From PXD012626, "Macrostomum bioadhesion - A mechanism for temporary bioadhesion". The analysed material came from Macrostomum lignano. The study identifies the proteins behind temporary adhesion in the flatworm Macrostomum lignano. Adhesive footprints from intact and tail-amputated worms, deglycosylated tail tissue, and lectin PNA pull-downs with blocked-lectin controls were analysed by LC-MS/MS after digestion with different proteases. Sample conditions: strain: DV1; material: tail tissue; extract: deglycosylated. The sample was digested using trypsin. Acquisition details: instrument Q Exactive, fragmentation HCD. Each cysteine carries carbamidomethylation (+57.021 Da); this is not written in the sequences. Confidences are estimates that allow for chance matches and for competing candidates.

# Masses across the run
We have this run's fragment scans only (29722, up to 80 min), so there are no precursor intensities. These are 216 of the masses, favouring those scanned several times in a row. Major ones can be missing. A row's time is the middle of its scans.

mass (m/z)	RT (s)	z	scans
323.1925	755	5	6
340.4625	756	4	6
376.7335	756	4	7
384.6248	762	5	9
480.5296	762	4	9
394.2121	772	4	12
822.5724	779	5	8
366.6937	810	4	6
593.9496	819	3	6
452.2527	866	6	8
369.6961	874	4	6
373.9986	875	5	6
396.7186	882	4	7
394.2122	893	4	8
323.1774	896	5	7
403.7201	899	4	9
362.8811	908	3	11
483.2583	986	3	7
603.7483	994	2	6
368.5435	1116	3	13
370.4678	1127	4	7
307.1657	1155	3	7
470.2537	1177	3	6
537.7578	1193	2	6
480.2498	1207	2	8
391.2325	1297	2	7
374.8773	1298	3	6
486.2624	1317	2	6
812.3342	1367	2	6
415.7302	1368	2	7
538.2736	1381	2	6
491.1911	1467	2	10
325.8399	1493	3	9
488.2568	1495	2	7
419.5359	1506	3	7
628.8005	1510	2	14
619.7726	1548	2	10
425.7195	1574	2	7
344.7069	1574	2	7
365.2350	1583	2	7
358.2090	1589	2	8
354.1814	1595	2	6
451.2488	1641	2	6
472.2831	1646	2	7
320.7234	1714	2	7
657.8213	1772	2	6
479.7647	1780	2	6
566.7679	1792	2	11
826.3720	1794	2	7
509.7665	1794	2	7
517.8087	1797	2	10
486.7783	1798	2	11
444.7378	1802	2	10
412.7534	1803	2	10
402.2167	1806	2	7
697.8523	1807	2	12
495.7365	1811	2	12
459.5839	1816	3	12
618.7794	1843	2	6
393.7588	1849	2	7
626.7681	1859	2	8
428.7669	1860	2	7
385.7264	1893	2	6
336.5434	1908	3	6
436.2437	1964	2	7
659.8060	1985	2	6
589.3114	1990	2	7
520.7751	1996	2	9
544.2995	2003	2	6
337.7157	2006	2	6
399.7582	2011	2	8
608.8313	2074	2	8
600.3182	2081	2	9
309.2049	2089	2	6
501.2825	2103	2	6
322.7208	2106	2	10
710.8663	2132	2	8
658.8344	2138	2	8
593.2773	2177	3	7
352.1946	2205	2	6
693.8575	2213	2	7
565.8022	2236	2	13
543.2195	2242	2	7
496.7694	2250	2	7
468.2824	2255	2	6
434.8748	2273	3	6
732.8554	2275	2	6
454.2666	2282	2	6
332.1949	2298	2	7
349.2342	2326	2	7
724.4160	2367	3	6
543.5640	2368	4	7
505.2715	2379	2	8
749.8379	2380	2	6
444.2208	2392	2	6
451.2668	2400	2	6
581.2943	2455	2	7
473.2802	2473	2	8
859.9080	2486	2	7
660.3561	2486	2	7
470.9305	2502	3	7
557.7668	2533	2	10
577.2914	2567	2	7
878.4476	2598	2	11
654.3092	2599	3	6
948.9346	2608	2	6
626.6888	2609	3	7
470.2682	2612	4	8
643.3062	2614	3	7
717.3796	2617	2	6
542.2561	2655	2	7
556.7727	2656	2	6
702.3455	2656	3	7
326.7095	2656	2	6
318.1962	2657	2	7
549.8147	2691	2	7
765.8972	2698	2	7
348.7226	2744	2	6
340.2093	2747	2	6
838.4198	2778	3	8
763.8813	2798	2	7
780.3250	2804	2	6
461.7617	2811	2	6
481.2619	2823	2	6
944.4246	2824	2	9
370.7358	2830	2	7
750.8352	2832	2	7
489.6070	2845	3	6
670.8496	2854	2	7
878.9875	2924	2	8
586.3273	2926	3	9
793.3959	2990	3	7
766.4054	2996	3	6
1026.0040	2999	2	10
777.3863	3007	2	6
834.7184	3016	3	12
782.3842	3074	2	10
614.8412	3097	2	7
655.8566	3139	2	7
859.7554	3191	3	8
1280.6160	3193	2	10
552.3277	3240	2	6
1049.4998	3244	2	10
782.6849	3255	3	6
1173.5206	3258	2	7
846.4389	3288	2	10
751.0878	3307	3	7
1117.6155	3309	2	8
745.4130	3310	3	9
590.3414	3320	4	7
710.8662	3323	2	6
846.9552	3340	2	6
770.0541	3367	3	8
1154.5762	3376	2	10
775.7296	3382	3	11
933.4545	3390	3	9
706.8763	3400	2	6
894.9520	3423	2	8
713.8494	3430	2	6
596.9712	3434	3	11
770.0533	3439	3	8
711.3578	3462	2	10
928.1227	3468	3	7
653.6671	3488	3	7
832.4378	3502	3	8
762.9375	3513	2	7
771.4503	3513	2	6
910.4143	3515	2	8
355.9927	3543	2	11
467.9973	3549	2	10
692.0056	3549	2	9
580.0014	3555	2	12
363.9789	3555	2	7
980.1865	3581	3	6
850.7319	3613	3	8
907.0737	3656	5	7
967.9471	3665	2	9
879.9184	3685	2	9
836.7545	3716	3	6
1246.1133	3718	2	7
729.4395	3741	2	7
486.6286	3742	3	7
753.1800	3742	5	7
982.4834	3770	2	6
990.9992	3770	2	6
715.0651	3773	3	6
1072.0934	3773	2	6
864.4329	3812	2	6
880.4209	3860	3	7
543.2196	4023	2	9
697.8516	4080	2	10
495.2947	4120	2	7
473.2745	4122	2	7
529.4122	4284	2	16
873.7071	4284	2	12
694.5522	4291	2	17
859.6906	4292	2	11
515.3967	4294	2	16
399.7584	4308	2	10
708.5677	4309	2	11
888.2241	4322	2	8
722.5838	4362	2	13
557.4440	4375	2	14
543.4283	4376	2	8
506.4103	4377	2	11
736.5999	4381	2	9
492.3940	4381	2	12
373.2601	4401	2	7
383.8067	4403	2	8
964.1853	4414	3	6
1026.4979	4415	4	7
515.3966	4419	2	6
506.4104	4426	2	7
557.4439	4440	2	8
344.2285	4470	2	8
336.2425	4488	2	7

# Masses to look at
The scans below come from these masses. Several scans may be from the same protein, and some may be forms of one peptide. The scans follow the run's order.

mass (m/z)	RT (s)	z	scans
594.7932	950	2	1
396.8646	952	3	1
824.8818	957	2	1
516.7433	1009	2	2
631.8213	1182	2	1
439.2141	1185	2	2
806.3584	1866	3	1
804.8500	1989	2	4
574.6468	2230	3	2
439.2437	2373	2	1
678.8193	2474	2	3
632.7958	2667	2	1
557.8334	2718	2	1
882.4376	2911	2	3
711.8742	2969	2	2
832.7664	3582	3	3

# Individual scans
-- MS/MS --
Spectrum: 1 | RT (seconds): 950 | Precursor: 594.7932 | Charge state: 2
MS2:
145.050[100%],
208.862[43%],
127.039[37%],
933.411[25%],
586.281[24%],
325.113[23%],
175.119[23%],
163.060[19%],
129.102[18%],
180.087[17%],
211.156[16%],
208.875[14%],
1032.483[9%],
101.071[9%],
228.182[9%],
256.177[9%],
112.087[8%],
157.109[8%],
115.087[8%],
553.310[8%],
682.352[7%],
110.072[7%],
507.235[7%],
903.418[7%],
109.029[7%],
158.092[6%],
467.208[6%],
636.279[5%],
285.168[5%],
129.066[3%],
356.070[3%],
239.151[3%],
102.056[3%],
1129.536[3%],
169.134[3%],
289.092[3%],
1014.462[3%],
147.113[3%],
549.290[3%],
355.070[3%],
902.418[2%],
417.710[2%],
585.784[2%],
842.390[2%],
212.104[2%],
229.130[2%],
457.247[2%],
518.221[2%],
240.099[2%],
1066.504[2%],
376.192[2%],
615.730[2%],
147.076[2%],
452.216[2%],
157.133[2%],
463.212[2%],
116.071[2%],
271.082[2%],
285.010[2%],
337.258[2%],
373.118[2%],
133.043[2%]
Identified fragments:
175.12  y1
507.24  y4
636.28  y5
933.41  y8
467.21  y8(2+)
1032.48  y9
256.18  b2
553.31  b5
682.35  b6
842.39  b7
1014.46  b9
157.11  y1-18
158.09  y1-17
229.13  y2-17
239.15  b2-17
463.21  b8-18(2+)
228.18  a2
585.78  p-18(2+)
586.28  p-17(2+)
102.06  immonium E
112.09  immonium R-17
133.04  immonium C(cam)
Candidate: RVPAEECTAR, 0.99
Protein: peptidylprolyl isomerase (A0A1I8HDY4)

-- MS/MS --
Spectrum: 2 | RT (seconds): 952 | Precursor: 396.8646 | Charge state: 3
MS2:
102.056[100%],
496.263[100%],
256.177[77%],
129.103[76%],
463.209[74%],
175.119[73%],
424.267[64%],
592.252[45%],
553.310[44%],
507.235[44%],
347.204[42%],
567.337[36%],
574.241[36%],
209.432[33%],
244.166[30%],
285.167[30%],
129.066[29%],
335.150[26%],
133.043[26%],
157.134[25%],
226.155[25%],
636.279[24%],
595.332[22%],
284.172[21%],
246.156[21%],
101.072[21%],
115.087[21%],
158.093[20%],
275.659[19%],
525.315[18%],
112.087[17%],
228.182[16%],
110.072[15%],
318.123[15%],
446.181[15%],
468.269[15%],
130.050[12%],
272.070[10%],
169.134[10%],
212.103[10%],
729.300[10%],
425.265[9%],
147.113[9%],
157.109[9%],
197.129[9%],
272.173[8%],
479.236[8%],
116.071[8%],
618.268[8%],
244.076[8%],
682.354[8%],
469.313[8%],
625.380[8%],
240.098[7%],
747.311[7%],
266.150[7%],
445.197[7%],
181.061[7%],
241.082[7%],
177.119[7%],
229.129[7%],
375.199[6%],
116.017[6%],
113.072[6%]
Same neutral mass as scan 1, at another charge and at about the same time. Recurring here: that scan's b2, b5, b6, y1, y4 and y5.
Identified fragments:
175.12  y1
246.16  y2
347.20  y3
507.24  y4
636.28  y5
256.18  b2
177.12  b3(2+)
424.27  b4
553.31  b5
682.35  b6
157.11  y1-18
158.09  y1-17
229.13  y2-17
618.27  y5-18
747.31  y6-18
228.18  a2
525.32  a5
102.06  immonium E
112.09  immonium R-17
133.04  immonium C(cam)
Candidate: RVPAEECTAR, 0.99
Protein: peptidylprolyl isomerase (A0A1I8HDY4)
Apparently also in the isolation window: GARPNVEQCR [z=3] - b2 129.07, b3 285.17, y2 335.15, y3 463.21, b5 496.26, y4 592.25, b6 595.33

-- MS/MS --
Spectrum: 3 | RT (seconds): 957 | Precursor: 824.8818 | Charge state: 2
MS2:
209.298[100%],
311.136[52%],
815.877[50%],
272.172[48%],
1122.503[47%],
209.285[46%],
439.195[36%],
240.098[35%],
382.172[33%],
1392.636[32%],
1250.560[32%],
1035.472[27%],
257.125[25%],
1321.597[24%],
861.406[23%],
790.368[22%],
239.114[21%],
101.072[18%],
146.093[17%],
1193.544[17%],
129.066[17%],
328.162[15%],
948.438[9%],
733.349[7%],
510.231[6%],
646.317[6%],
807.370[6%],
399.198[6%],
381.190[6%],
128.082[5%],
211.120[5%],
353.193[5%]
Identified fragments:
272.17  y2
646.32  y6
733.35  y7
790.37  y8
861.41  y9
948.44  y10
1035.47  y11
1122.50  y12
1193.54  y13
1250.56  y14
1321.60  y15
1392.64  y16
257.13  b2
328.16  b3
399.20  b4
239.11  b2-18
240.10  b2-17
311.14  b3-17
381.19  b4-18
382.17  b4-17
439.20  b5-17
510.23  b6-17
101.07  a1
815.88  p-18(2+)
129.07  int AG
Candidate: QQAAGASSSAGSASSEPR, 0.99
Protein: dolichyl-diphosphooligosaccharide--protein glycotransferase (A0A1I8HY04)

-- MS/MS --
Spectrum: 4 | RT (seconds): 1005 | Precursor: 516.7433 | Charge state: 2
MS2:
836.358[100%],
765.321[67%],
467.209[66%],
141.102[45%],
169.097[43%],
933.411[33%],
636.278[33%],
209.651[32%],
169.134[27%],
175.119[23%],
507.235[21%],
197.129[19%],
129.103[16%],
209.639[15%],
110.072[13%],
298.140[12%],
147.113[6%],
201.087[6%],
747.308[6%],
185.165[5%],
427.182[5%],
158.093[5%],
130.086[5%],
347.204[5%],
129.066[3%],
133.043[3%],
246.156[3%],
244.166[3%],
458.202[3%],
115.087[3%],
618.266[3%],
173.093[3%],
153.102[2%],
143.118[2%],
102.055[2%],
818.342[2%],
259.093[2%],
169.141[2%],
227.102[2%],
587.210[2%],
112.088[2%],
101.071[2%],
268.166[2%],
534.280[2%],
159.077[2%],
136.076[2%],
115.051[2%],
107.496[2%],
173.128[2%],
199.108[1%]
Relative to scan 1, the neutral mass is about 156.10 Da lighter. Shared peaks include that scan's y1, y4, y5, y8 and y8(2+).
Identified fragments:
175.12  y1
246.16  y2
347.20  y3
507.24  y4
636.28  y5
765.32  y6
836.36  y7
933.41  y8
467.21  y8(2+)
197.13  b2
268.17  b3
158.09  y1-17
618.27  y5-18
747.31  y6-18
818.34  y7-18
458.20  y8-18(2+)
169.13  a2
141.10  int PA-28
169.10  int PA
173.09  int TA
201.09  int AE
259.09  int EE
298.14  int PAE
427.18  int PAEE
587.21  int PAEEC
102.06  immonium E
112.09  immonium R-17
133.04  immonium C(cam)
Candidate: VPAEECTAR, 0.99
Protein: peptidylprolyl isomerase (A0A1I8HDY4)

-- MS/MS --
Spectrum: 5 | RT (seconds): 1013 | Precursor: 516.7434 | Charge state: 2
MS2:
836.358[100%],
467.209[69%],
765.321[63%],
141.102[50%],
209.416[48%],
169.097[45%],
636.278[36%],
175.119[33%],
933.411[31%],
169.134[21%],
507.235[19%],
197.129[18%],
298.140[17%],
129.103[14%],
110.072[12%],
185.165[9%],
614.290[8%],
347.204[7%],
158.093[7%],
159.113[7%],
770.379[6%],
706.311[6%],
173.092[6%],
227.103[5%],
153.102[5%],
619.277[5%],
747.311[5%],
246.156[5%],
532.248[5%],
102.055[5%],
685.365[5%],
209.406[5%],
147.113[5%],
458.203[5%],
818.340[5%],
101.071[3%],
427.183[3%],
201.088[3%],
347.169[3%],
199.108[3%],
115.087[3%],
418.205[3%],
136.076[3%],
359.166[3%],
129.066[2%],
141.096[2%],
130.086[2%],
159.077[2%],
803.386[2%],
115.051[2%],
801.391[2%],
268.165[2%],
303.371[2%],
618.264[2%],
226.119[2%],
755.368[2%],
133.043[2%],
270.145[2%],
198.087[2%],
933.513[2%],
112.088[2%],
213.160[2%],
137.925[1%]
Same precursor as scan 4 and at about the same time. Shared peaks include that scan's y2, y3, y4, y5, y6, y7, y8 and y8(2+).
Identified fragments:
175.12  y1
246.16  y2
347.20  y3
507.24  y4
636.28  y5
765.32  y6
836.36  y7
933.41  y8
467.21  y8(2+)
197.13  b2
268.17  b3
158.09  y1-17
618.26  y5-18
747.31  y6-18
818.34  y7-18
458.20  y8-18(2+)
169.13  a2
141.10  int PA-28
169.10  int PA
173.09  int TA
201.09  int AE
298.14  int PAE
427.18  int PAEE
102.06  immonium E
112.09  immonium R-17
133.04  immonium C(cam)
Candidate: VPAEECTAR, 0.99
Protein: peptidylprolyl isomerase (A0A1I8HDY4)

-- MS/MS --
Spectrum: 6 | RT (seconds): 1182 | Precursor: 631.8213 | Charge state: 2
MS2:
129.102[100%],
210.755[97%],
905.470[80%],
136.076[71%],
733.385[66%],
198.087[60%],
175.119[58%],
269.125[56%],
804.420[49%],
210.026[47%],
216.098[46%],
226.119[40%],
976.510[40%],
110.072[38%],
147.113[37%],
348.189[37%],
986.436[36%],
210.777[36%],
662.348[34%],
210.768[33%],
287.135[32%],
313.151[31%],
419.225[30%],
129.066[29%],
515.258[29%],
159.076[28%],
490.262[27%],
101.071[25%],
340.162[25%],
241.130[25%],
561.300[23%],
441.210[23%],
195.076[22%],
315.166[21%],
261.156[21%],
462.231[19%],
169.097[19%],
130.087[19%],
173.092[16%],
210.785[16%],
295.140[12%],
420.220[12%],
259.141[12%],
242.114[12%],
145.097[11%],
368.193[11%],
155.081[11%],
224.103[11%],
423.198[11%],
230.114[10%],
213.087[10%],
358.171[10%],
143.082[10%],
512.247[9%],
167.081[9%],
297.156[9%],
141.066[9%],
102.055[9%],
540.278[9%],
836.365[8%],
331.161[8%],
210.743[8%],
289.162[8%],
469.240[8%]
Identified fragments:
147.11  y1
261.16  y2
348.19  y3
419.23  y4
490.26  y5
561.30  y6
662.35  y7
733.39  y8
804.42  y9
905.47  y10
976.51  y11
129.07  b2
216.10  b3
287.14  b4
358.17  b5
129.10  y1-18
130.09  y1-17
331.16  y3-17
198.09  b3-18
269.13  b4-18
340.16  b5-18
441.21  b6-18
512.25  b7-18
101.07  a2
259.14  a4
141.07  int SA-18
143.08  int AA
145.10  int AT-28
155.08  int AT-18
159.08  int SA
173.09  int AT
230.11  int SAA
315.17  int AATA
Candidate: AGSAATAATAAASNK, 0.99
Protein: tRNA-binding domain-containing protein (A0A1I8FUQ4)

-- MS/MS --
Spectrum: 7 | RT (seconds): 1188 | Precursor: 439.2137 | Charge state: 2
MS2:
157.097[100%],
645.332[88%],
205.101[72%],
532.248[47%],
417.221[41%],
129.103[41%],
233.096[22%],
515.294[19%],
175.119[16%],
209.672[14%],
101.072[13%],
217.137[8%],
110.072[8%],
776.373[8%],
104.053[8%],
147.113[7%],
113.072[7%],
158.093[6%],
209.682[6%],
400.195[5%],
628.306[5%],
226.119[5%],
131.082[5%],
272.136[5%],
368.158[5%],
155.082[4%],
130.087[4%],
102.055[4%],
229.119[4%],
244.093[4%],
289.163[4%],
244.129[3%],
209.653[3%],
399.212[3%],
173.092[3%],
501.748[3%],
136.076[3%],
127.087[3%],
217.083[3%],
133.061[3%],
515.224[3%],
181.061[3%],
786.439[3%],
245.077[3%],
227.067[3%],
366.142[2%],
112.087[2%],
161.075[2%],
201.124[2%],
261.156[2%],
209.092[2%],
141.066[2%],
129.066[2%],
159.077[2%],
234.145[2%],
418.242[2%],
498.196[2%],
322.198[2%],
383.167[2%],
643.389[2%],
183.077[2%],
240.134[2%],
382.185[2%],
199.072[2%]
Identified fragments: no assignments
Candidate: none found

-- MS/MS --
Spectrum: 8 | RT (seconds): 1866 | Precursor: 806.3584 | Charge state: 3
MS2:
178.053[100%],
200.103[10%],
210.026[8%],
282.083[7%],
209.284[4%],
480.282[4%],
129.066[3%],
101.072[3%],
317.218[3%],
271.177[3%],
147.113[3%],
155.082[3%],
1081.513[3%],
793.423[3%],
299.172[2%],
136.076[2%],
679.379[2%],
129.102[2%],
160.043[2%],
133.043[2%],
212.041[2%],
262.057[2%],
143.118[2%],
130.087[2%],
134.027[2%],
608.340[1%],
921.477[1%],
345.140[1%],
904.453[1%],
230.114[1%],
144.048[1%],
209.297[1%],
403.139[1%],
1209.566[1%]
Identified fragments:
147.11  y1
317.22  y3
480.28  y4
608.34  y5
679.38  y6
793.42  y7
921.48  y8
1081.51  y9
1209.57  y10
129.07  b2
200.10  b3
299.17  b4
129.10  y1-18
130.09  y1-17
904.45  y8-17
101.07  a2
271.18  a4
345.14  int TQD
403.14  int CNQ
133.04  immonium C(cam)
136.08  immonium Y
Candidate: GAAVTQDYCNQQCQNAQYGLK, 0.99
Protein: a variant or close relative of WSC domain-containing protein (BOX15_Mlig024181g1, A0A267DDF4)

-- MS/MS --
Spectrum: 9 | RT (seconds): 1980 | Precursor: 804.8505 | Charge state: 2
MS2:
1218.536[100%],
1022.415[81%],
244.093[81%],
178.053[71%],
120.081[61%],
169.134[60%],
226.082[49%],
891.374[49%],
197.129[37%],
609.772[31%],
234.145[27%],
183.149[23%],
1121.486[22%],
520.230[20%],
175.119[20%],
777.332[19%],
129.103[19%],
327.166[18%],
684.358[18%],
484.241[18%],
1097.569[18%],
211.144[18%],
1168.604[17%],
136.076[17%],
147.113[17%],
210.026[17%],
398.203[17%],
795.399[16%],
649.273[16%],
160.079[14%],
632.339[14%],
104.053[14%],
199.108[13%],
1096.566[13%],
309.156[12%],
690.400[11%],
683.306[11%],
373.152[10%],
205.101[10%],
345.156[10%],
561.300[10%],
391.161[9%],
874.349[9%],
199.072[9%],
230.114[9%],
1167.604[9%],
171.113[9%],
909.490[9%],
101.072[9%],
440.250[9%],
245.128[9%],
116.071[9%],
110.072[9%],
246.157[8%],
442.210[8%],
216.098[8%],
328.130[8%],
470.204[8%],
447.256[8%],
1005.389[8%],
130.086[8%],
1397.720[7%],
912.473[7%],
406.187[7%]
Identified fragments:
175.12  y1
246.16  y2
406.19  y3
520.23  y4
649.27  y5
777.33  y6
891.37  y7
1022.42  y8
1121.49  y9
1218.54  y10
609.77  y10(2+)
683.31  y11(2+)
244.09  b2
391.16  b3
874.35  y7-17
1005.39  y8-17
226.08  b2-18
373.15  b3-18
470.20  b4-18
216.10  a2
169.13  int PV-28
197.13  int PV
245.13  int FP
345.16  int VMN
442.21  int PVMN
101.07  immonium Q
104.05  immonium M
120.08  immonium F
Candidate: ENFPVMNQENCAR, 0.99
Protein: WSC domain-containing protein (BOX15_Mlig024181g1, A0A267DDF4)

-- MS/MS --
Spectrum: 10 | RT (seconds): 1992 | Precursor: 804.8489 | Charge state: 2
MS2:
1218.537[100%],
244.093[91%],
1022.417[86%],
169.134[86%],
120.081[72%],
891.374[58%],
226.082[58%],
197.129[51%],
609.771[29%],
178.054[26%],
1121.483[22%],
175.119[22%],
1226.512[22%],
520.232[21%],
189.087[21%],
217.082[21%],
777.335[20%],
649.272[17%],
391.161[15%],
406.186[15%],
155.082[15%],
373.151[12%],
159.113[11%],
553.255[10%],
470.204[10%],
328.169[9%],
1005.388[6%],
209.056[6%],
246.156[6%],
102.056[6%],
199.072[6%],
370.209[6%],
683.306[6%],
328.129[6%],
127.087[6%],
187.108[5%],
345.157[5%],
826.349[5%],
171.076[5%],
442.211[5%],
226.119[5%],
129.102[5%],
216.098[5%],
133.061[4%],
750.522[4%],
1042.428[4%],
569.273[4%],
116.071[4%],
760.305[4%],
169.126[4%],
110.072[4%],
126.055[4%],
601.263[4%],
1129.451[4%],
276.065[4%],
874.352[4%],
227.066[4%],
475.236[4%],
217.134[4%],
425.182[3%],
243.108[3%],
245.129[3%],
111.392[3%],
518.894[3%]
The same precursor as scan 9 and at about the same time. Shared peaks include scan 9's y5, y6, y7, y8, y9, y10, y10(2+) and y11(2+).
Identified fragments:
175.12  y1
246.16  y2
406.19  y3
520.23  y4
649.27  y5
777.34  y6
891.37  y7
1022.42  y8
1121.48  y9
1218.54  y10
609.77  y10(2+)
683.31  y11(2+)
244.09  b2
391.16  b3
760.31  y6-17
874.35  y7-17
1005.39  y8-17
601.26  y10-17(2+)
226.08  b2-18
227.07  b2-17
373.15  b3-18
470.20  b4-18
569.27  b5-18
102.06  a1
216.10  a2
169.13  int PV-28
197.13  int PV
217.13  int FP-28
243.11  int NQ
245.13  int FP
328.17  int PVM
345.16  int VMN
442.21  int PVMN
475.24  int FPVM
120.08  immonium F
Candidate: ENFPVMNQENCAR, 0.99
Protein: WSC domain-containing protein (BOX15_Mlig024181g1, A0A267DDF4)

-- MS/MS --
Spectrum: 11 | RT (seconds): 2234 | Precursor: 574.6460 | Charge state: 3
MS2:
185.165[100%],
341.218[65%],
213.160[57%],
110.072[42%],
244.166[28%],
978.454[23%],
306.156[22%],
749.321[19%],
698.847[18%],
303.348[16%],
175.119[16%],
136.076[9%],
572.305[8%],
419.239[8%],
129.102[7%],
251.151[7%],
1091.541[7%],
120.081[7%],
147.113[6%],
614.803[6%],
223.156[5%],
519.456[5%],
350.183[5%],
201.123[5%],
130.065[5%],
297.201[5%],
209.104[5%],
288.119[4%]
Identified fragments:
147.11  y1
244.17  y2
341.22  y3
572.31  y6
978.45  y10
1091.54  y11
614.80  y12(2+)
698.85  y14(2+)
213.16  b2
129.10  y1-18
185.17  a2
209.10  int AH
223.16  int HL-28
251.15  int HL
306.16  int PAH
419.24  int IPAH
110.07  immonium H
136.08  immonium Y
Candidate: LVIPAHLGYGESGSPPK, 0.99
Protein: peptidylprolyl isomerase (A0A1I8HDY4)

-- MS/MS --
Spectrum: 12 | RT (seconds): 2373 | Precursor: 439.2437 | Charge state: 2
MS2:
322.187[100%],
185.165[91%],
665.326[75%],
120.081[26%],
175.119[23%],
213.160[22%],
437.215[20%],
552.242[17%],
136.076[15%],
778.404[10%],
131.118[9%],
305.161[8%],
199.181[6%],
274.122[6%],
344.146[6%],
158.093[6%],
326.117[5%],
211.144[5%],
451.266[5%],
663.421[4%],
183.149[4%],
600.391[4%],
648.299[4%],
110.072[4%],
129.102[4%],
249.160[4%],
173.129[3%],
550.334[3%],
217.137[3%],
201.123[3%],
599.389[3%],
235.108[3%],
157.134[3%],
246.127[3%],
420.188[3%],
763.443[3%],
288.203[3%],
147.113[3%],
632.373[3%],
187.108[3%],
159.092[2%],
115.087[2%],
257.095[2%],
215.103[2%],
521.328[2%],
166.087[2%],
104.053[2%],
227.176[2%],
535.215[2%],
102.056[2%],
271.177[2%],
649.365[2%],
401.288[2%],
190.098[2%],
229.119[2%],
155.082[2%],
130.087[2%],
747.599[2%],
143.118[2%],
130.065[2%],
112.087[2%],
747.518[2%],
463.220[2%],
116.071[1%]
Identified fragments:
175.12  y1
322.19  y2
437.22  y3
552.24  y4
665.33  y5
778.40  y6
213.16  b2
158.09  y1-17
305.16  y2-17
420.19  y3-17
535.22  y4-17
648.30  y5-17
185.17  a2
199.18  int IL-28
201.12  int LD-28
227.18  int IL
229.12  int LD
344.15  int LDD
112.09  immonium R-17
120.08  immonium F
Candidate: VILDDFR, 0.99
Protein: dolichyl-diphosphooligosaccharide--protein glycotransferase (A0A1I8HY04)

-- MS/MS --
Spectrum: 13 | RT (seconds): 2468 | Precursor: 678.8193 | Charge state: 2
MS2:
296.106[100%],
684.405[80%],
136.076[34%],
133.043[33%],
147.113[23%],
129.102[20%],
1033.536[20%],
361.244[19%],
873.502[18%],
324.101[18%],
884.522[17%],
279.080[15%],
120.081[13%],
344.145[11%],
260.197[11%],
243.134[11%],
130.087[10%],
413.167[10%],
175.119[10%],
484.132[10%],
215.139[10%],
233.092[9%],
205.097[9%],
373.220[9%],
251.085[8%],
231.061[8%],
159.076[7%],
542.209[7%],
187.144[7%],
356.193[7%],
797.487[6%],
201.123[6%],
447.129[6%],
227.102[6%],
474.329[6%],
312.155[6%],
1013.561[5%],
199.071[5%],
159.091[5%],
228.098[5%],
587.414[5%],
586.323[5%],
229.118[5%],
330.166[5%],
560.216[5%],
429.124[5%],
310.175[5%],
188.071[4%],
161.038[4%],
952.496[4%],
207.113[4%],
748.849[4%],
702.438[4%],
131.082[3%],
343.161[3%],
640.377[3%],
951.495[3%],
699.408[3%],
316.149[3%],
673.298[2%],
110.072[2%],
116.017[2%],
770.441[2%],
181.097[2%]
Identified fragments:
147.11  y1
260.20  y2
361.24  y3
474.33  y4
587.41  y5
702.44  y6
873.50  y8
1033.54  y9
324.10  b2
484.13  b3
129.10  y1-18
130.09  y1-17
133.04  a1
296.11  a2
187.14  int LT-28
201.12  int DL-28
215.14  int LT
229.12  int DL
343.16  int NDL
447.13  int CGND
136.08  immonium Y
Candidate: CYCGNDLLTLK, 0.99
Protein: WSC domain-containing protein (BOX15_Mlig024181g1, A0A267DDF4)
Apparently also in the isolation window: DDLESIPLTPTR [z=2] - y1 175.12, b2 231.06, b3 344.15, y3 373.22, b5 560.22, y6 684.41, y7 797.49, y8 884.52, y9 1013.56

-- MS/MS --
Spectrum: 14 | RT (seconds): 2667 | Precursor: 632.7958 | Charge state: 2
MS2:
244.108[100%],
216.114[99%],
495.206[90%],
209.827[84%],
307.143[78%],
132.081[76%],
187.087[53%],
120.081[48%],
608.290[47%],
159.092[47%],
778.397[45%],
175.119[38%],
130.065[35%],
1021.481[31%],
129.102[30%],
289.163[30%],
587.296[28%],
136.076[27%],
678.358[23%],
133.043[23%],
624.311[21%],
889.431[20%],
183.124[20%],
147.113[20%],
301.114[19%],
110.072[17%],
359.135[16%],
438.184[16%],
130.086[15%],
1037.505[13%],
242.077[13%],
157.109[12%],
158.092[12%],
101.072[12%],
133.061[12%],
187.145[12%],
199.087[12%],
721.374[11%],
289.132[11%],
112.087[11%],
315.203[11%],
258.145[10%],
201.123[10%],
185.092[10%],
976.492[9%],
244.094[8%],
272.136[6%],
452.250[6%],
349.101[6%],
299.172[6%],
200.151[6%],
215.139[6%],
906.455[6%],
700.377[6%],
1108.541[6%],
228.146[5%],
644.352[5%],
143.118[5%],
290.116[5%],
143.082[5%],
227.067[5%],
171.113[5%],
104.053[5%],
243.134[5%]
Identified fragments:
147.11  y1
307.14  y2
438.18  y3
495.21  y4
608.29  y5
721.37  y6
778.40  y7
906.46  y8
1021.48  y9
244.11  b2
359.14  b3
129.10  y1-18
130.09  y1-17
289.13  y2-18
290.12  y2-17
889.43  y8-17
216.11  a2
143.12  int GL-28
171.11  int GL
244.09  int DQ
299.17  int QGL
301.11  int DQG
349.10  int GMC
101.07  immonium Q
104.05  immonium M
133.04  immonium C(cam)
159.09  immonium W
Candidate: GWDQGLIGMCK, 0.99
Protein: peptidylprolyl isomerase (A0A1I8HDY4)

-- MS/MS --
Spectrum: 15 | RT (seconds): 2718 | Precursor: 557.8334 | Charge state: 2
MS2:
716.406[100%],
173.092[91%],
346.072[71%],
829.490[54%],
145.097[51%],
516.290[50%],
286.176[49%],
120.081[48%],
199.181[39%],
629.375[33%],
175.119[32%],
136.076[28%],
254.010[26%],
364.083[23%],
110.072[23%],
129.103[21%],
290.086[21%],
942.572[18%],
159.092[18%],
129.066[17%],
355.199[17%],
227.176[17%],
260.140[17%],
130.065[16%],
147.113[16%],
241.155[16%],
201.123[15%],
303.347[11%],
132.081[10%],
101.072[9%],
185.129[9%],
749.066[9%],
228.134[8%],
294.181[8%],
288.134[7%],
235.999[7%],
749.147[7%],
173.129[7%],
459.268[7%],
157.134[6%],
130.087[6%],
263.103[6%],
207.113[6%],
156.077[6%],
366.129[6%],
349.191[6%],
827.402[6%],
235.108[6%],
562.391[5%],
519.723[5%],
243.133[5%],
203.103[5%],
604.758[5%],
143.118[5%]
Identified fragments:
175.12  y1
716.41  y6
829.49  y7
942.57  y8
173.09  b2
286.18  b3
145.10  a2
136.08  immonium Y
Candidate: TALLAYLPPR, 0.35
Protein: EF-hand domain-containing protein (A0A1I8FBR1), if the peptide is right

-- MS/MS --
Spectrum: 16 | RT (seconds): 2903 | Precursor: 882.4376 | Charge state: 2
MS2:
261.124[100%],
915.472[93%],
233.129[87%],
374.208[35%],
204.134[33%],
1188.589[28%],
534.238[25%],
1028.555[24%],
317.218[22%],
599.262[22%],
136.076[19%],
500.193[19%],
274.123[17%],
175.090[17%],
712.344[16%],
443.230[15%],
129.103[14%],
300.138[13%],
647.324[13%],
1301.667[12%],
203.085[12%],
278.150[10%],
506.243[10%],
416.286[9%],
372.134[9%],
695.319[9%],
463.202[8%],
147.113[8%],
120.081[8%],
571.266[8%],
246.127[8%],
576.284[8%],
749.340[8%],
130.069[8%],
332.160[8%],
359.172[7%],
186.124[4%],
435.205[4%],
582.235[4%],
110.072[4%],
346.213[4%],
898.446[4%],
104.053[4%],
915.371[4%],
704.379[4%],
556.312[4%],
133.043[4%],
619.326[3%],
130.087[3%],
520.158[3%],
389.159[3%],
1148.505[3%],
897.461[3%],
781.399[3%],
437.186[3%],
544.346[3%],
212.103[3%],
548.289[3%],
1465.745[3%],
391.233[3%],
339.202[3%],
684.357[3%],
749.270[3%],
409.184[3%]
Identified fragments:
147.11  y1
204.13  y2
317.22  y3
416.29  y4
544.35  y5
704.38  y6
915.47  y8
1028.56  y9
1188.59  y10
1301.67  y11
781.40  y13(2+)
203.09  b2
300.14  b3
463.20  b4
576.28  b5
129.10  y1-18
130.09  y1-17
186.12  y2-18
898.45  y8-17
175.09  a2
435.21  a4
548.29  a5
332.16  int APY
372.13  int PNC
374.21  int PYL
437.19  int YLC
500.19  int PNCQ
534.24  int PYLC
599.26  int PNCQV
647.32  int PYLCL
712.34  int PNCQVL
104.05  immonium M
133.04  immonium C(cam)
136.08  immonium Y
Candidate: MAPYLCLPNCQVLGK, 0.99
Protein: WSC domain-containing protein (BOX15_Mlig024181g1, A0A267DDF4)

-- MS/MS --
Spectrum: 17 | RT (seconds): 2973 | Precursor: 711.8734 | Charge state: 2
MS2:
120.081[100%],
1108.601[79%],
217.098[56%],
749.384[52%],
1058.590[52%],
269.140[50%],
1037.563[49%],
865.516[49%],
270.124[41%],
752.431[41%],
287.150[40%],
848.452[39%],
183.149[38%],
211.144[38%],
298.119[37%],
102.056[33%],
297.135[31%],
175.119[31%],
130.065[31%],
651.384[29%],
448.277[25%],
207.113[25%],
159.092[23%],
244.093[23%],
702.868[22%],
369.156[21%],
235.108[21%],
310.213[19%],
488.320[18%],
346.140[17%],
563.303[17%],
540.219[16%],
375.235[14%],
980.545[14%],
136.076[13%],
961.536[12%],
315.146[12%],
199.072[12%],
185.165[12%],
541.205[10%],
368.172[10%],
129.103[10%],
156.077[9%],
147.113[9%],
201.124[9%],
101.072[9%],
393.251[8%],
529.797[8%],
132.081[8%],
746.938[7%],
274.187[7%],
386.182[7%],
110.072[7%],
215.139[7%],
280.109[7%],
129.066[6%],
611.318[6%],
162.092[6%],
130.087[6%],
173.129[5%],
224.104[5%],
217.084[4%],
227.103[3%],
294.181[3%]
Identified fragments: no assignments
Candidate: none found

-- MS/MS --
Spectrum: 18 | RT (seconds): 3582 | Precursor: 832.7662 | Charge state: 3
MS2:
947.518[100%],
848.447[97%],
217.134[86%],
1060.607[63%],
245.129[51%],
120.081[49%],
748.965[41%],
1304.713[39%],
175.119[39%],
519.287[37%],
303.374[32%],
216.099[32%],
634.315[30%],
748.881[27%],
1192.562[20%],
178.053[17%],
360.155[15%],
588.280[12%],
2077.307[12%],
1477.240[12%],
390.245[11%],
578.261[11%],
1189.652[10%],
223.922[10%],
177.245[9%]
Identified fragments: no assignments
Candidate: no reliable match

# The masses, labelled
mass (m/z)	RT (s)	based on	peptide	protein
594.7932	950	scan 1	RVPAEECTAR	peptidylprolyl isomerase (A0A1I8HDY4)
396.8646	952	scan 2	RVPAEECTAR	peptidylprolyl isomerase (A0A1I8HDY4)
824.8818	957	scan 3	QQAAGASSSAGSASSEPR	dolichyl-diphosphooligosaccharide--protein glycotransferase (A0A1I8HY04)
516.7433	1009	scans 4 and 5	VPAEECTAR	peptidylprolyl isomerase (A0A1I8HDY4)
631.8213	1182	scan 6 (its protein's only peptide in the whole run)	AGSAATAATAAASNK	tRNA-binding domain-containing protein (A0A1I8FUQ4) (rests on one peptide)
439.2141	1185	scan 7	not assigned	-
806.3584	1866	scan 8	GAAVTQDYCNQQCQNAQYGLK	a variant or close relative of WSC domain-containing protein (A0A267DDF4)
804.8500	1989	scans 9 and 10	ENFPVMNQENCAR	WSC domain-containing protein (A0A267DDF4)
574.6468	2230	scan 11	LVIPAHLGYGESGSPPK	peptidylprolyl isomerase (A0A1I8HDY4)
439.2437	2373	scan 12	VILDDFR	dolichyl-diphosphooligosaccharide--protein glycotransferase (A0A1I8HY04)
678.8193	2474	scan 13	CYCGNDLLTLK	WSC domain-containing protein (A0A267DDF4)
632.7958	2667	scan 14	GWDQGLIGMCK	peptidylprolyl isomerase (A0A1I8HDY4)
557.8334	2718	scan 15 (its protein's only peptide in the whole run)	TALLAYLPPR (only a guess)	EF-hand domain-containing protein (A0A1I8FBR1), if the peptide is right (rests on one peptide)
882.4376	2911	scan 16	MAPYLCLPNCQVLGK	WSC domain-containing protein (A0A267DDF4)
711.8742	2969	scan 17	not assigned	-
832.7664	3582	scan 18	not assigned	-

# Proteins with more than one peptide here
- Scans 1, 2, 4, 5, 11 and 14: 4 peptides of peptidylprolyl isomerase (A0A1I8HDY4). These scans cover residues 51-60, 104-114 and 120-136 of its 168 residues.
- Scans 3 and 12: 2 peptides of dolichyl-diphosphooligosaccharide--protein glycotransferase (A0A1I8HY04). These scans cover residues 2074-2091 and 2173-2179 of its 3529 residues.
- Scans 8, 9, 10, 13 and 16: 4 peptides of WSC domain-containing protein (BOX15_Mlig024181g1, A0A267DDF4) or of its close relatives.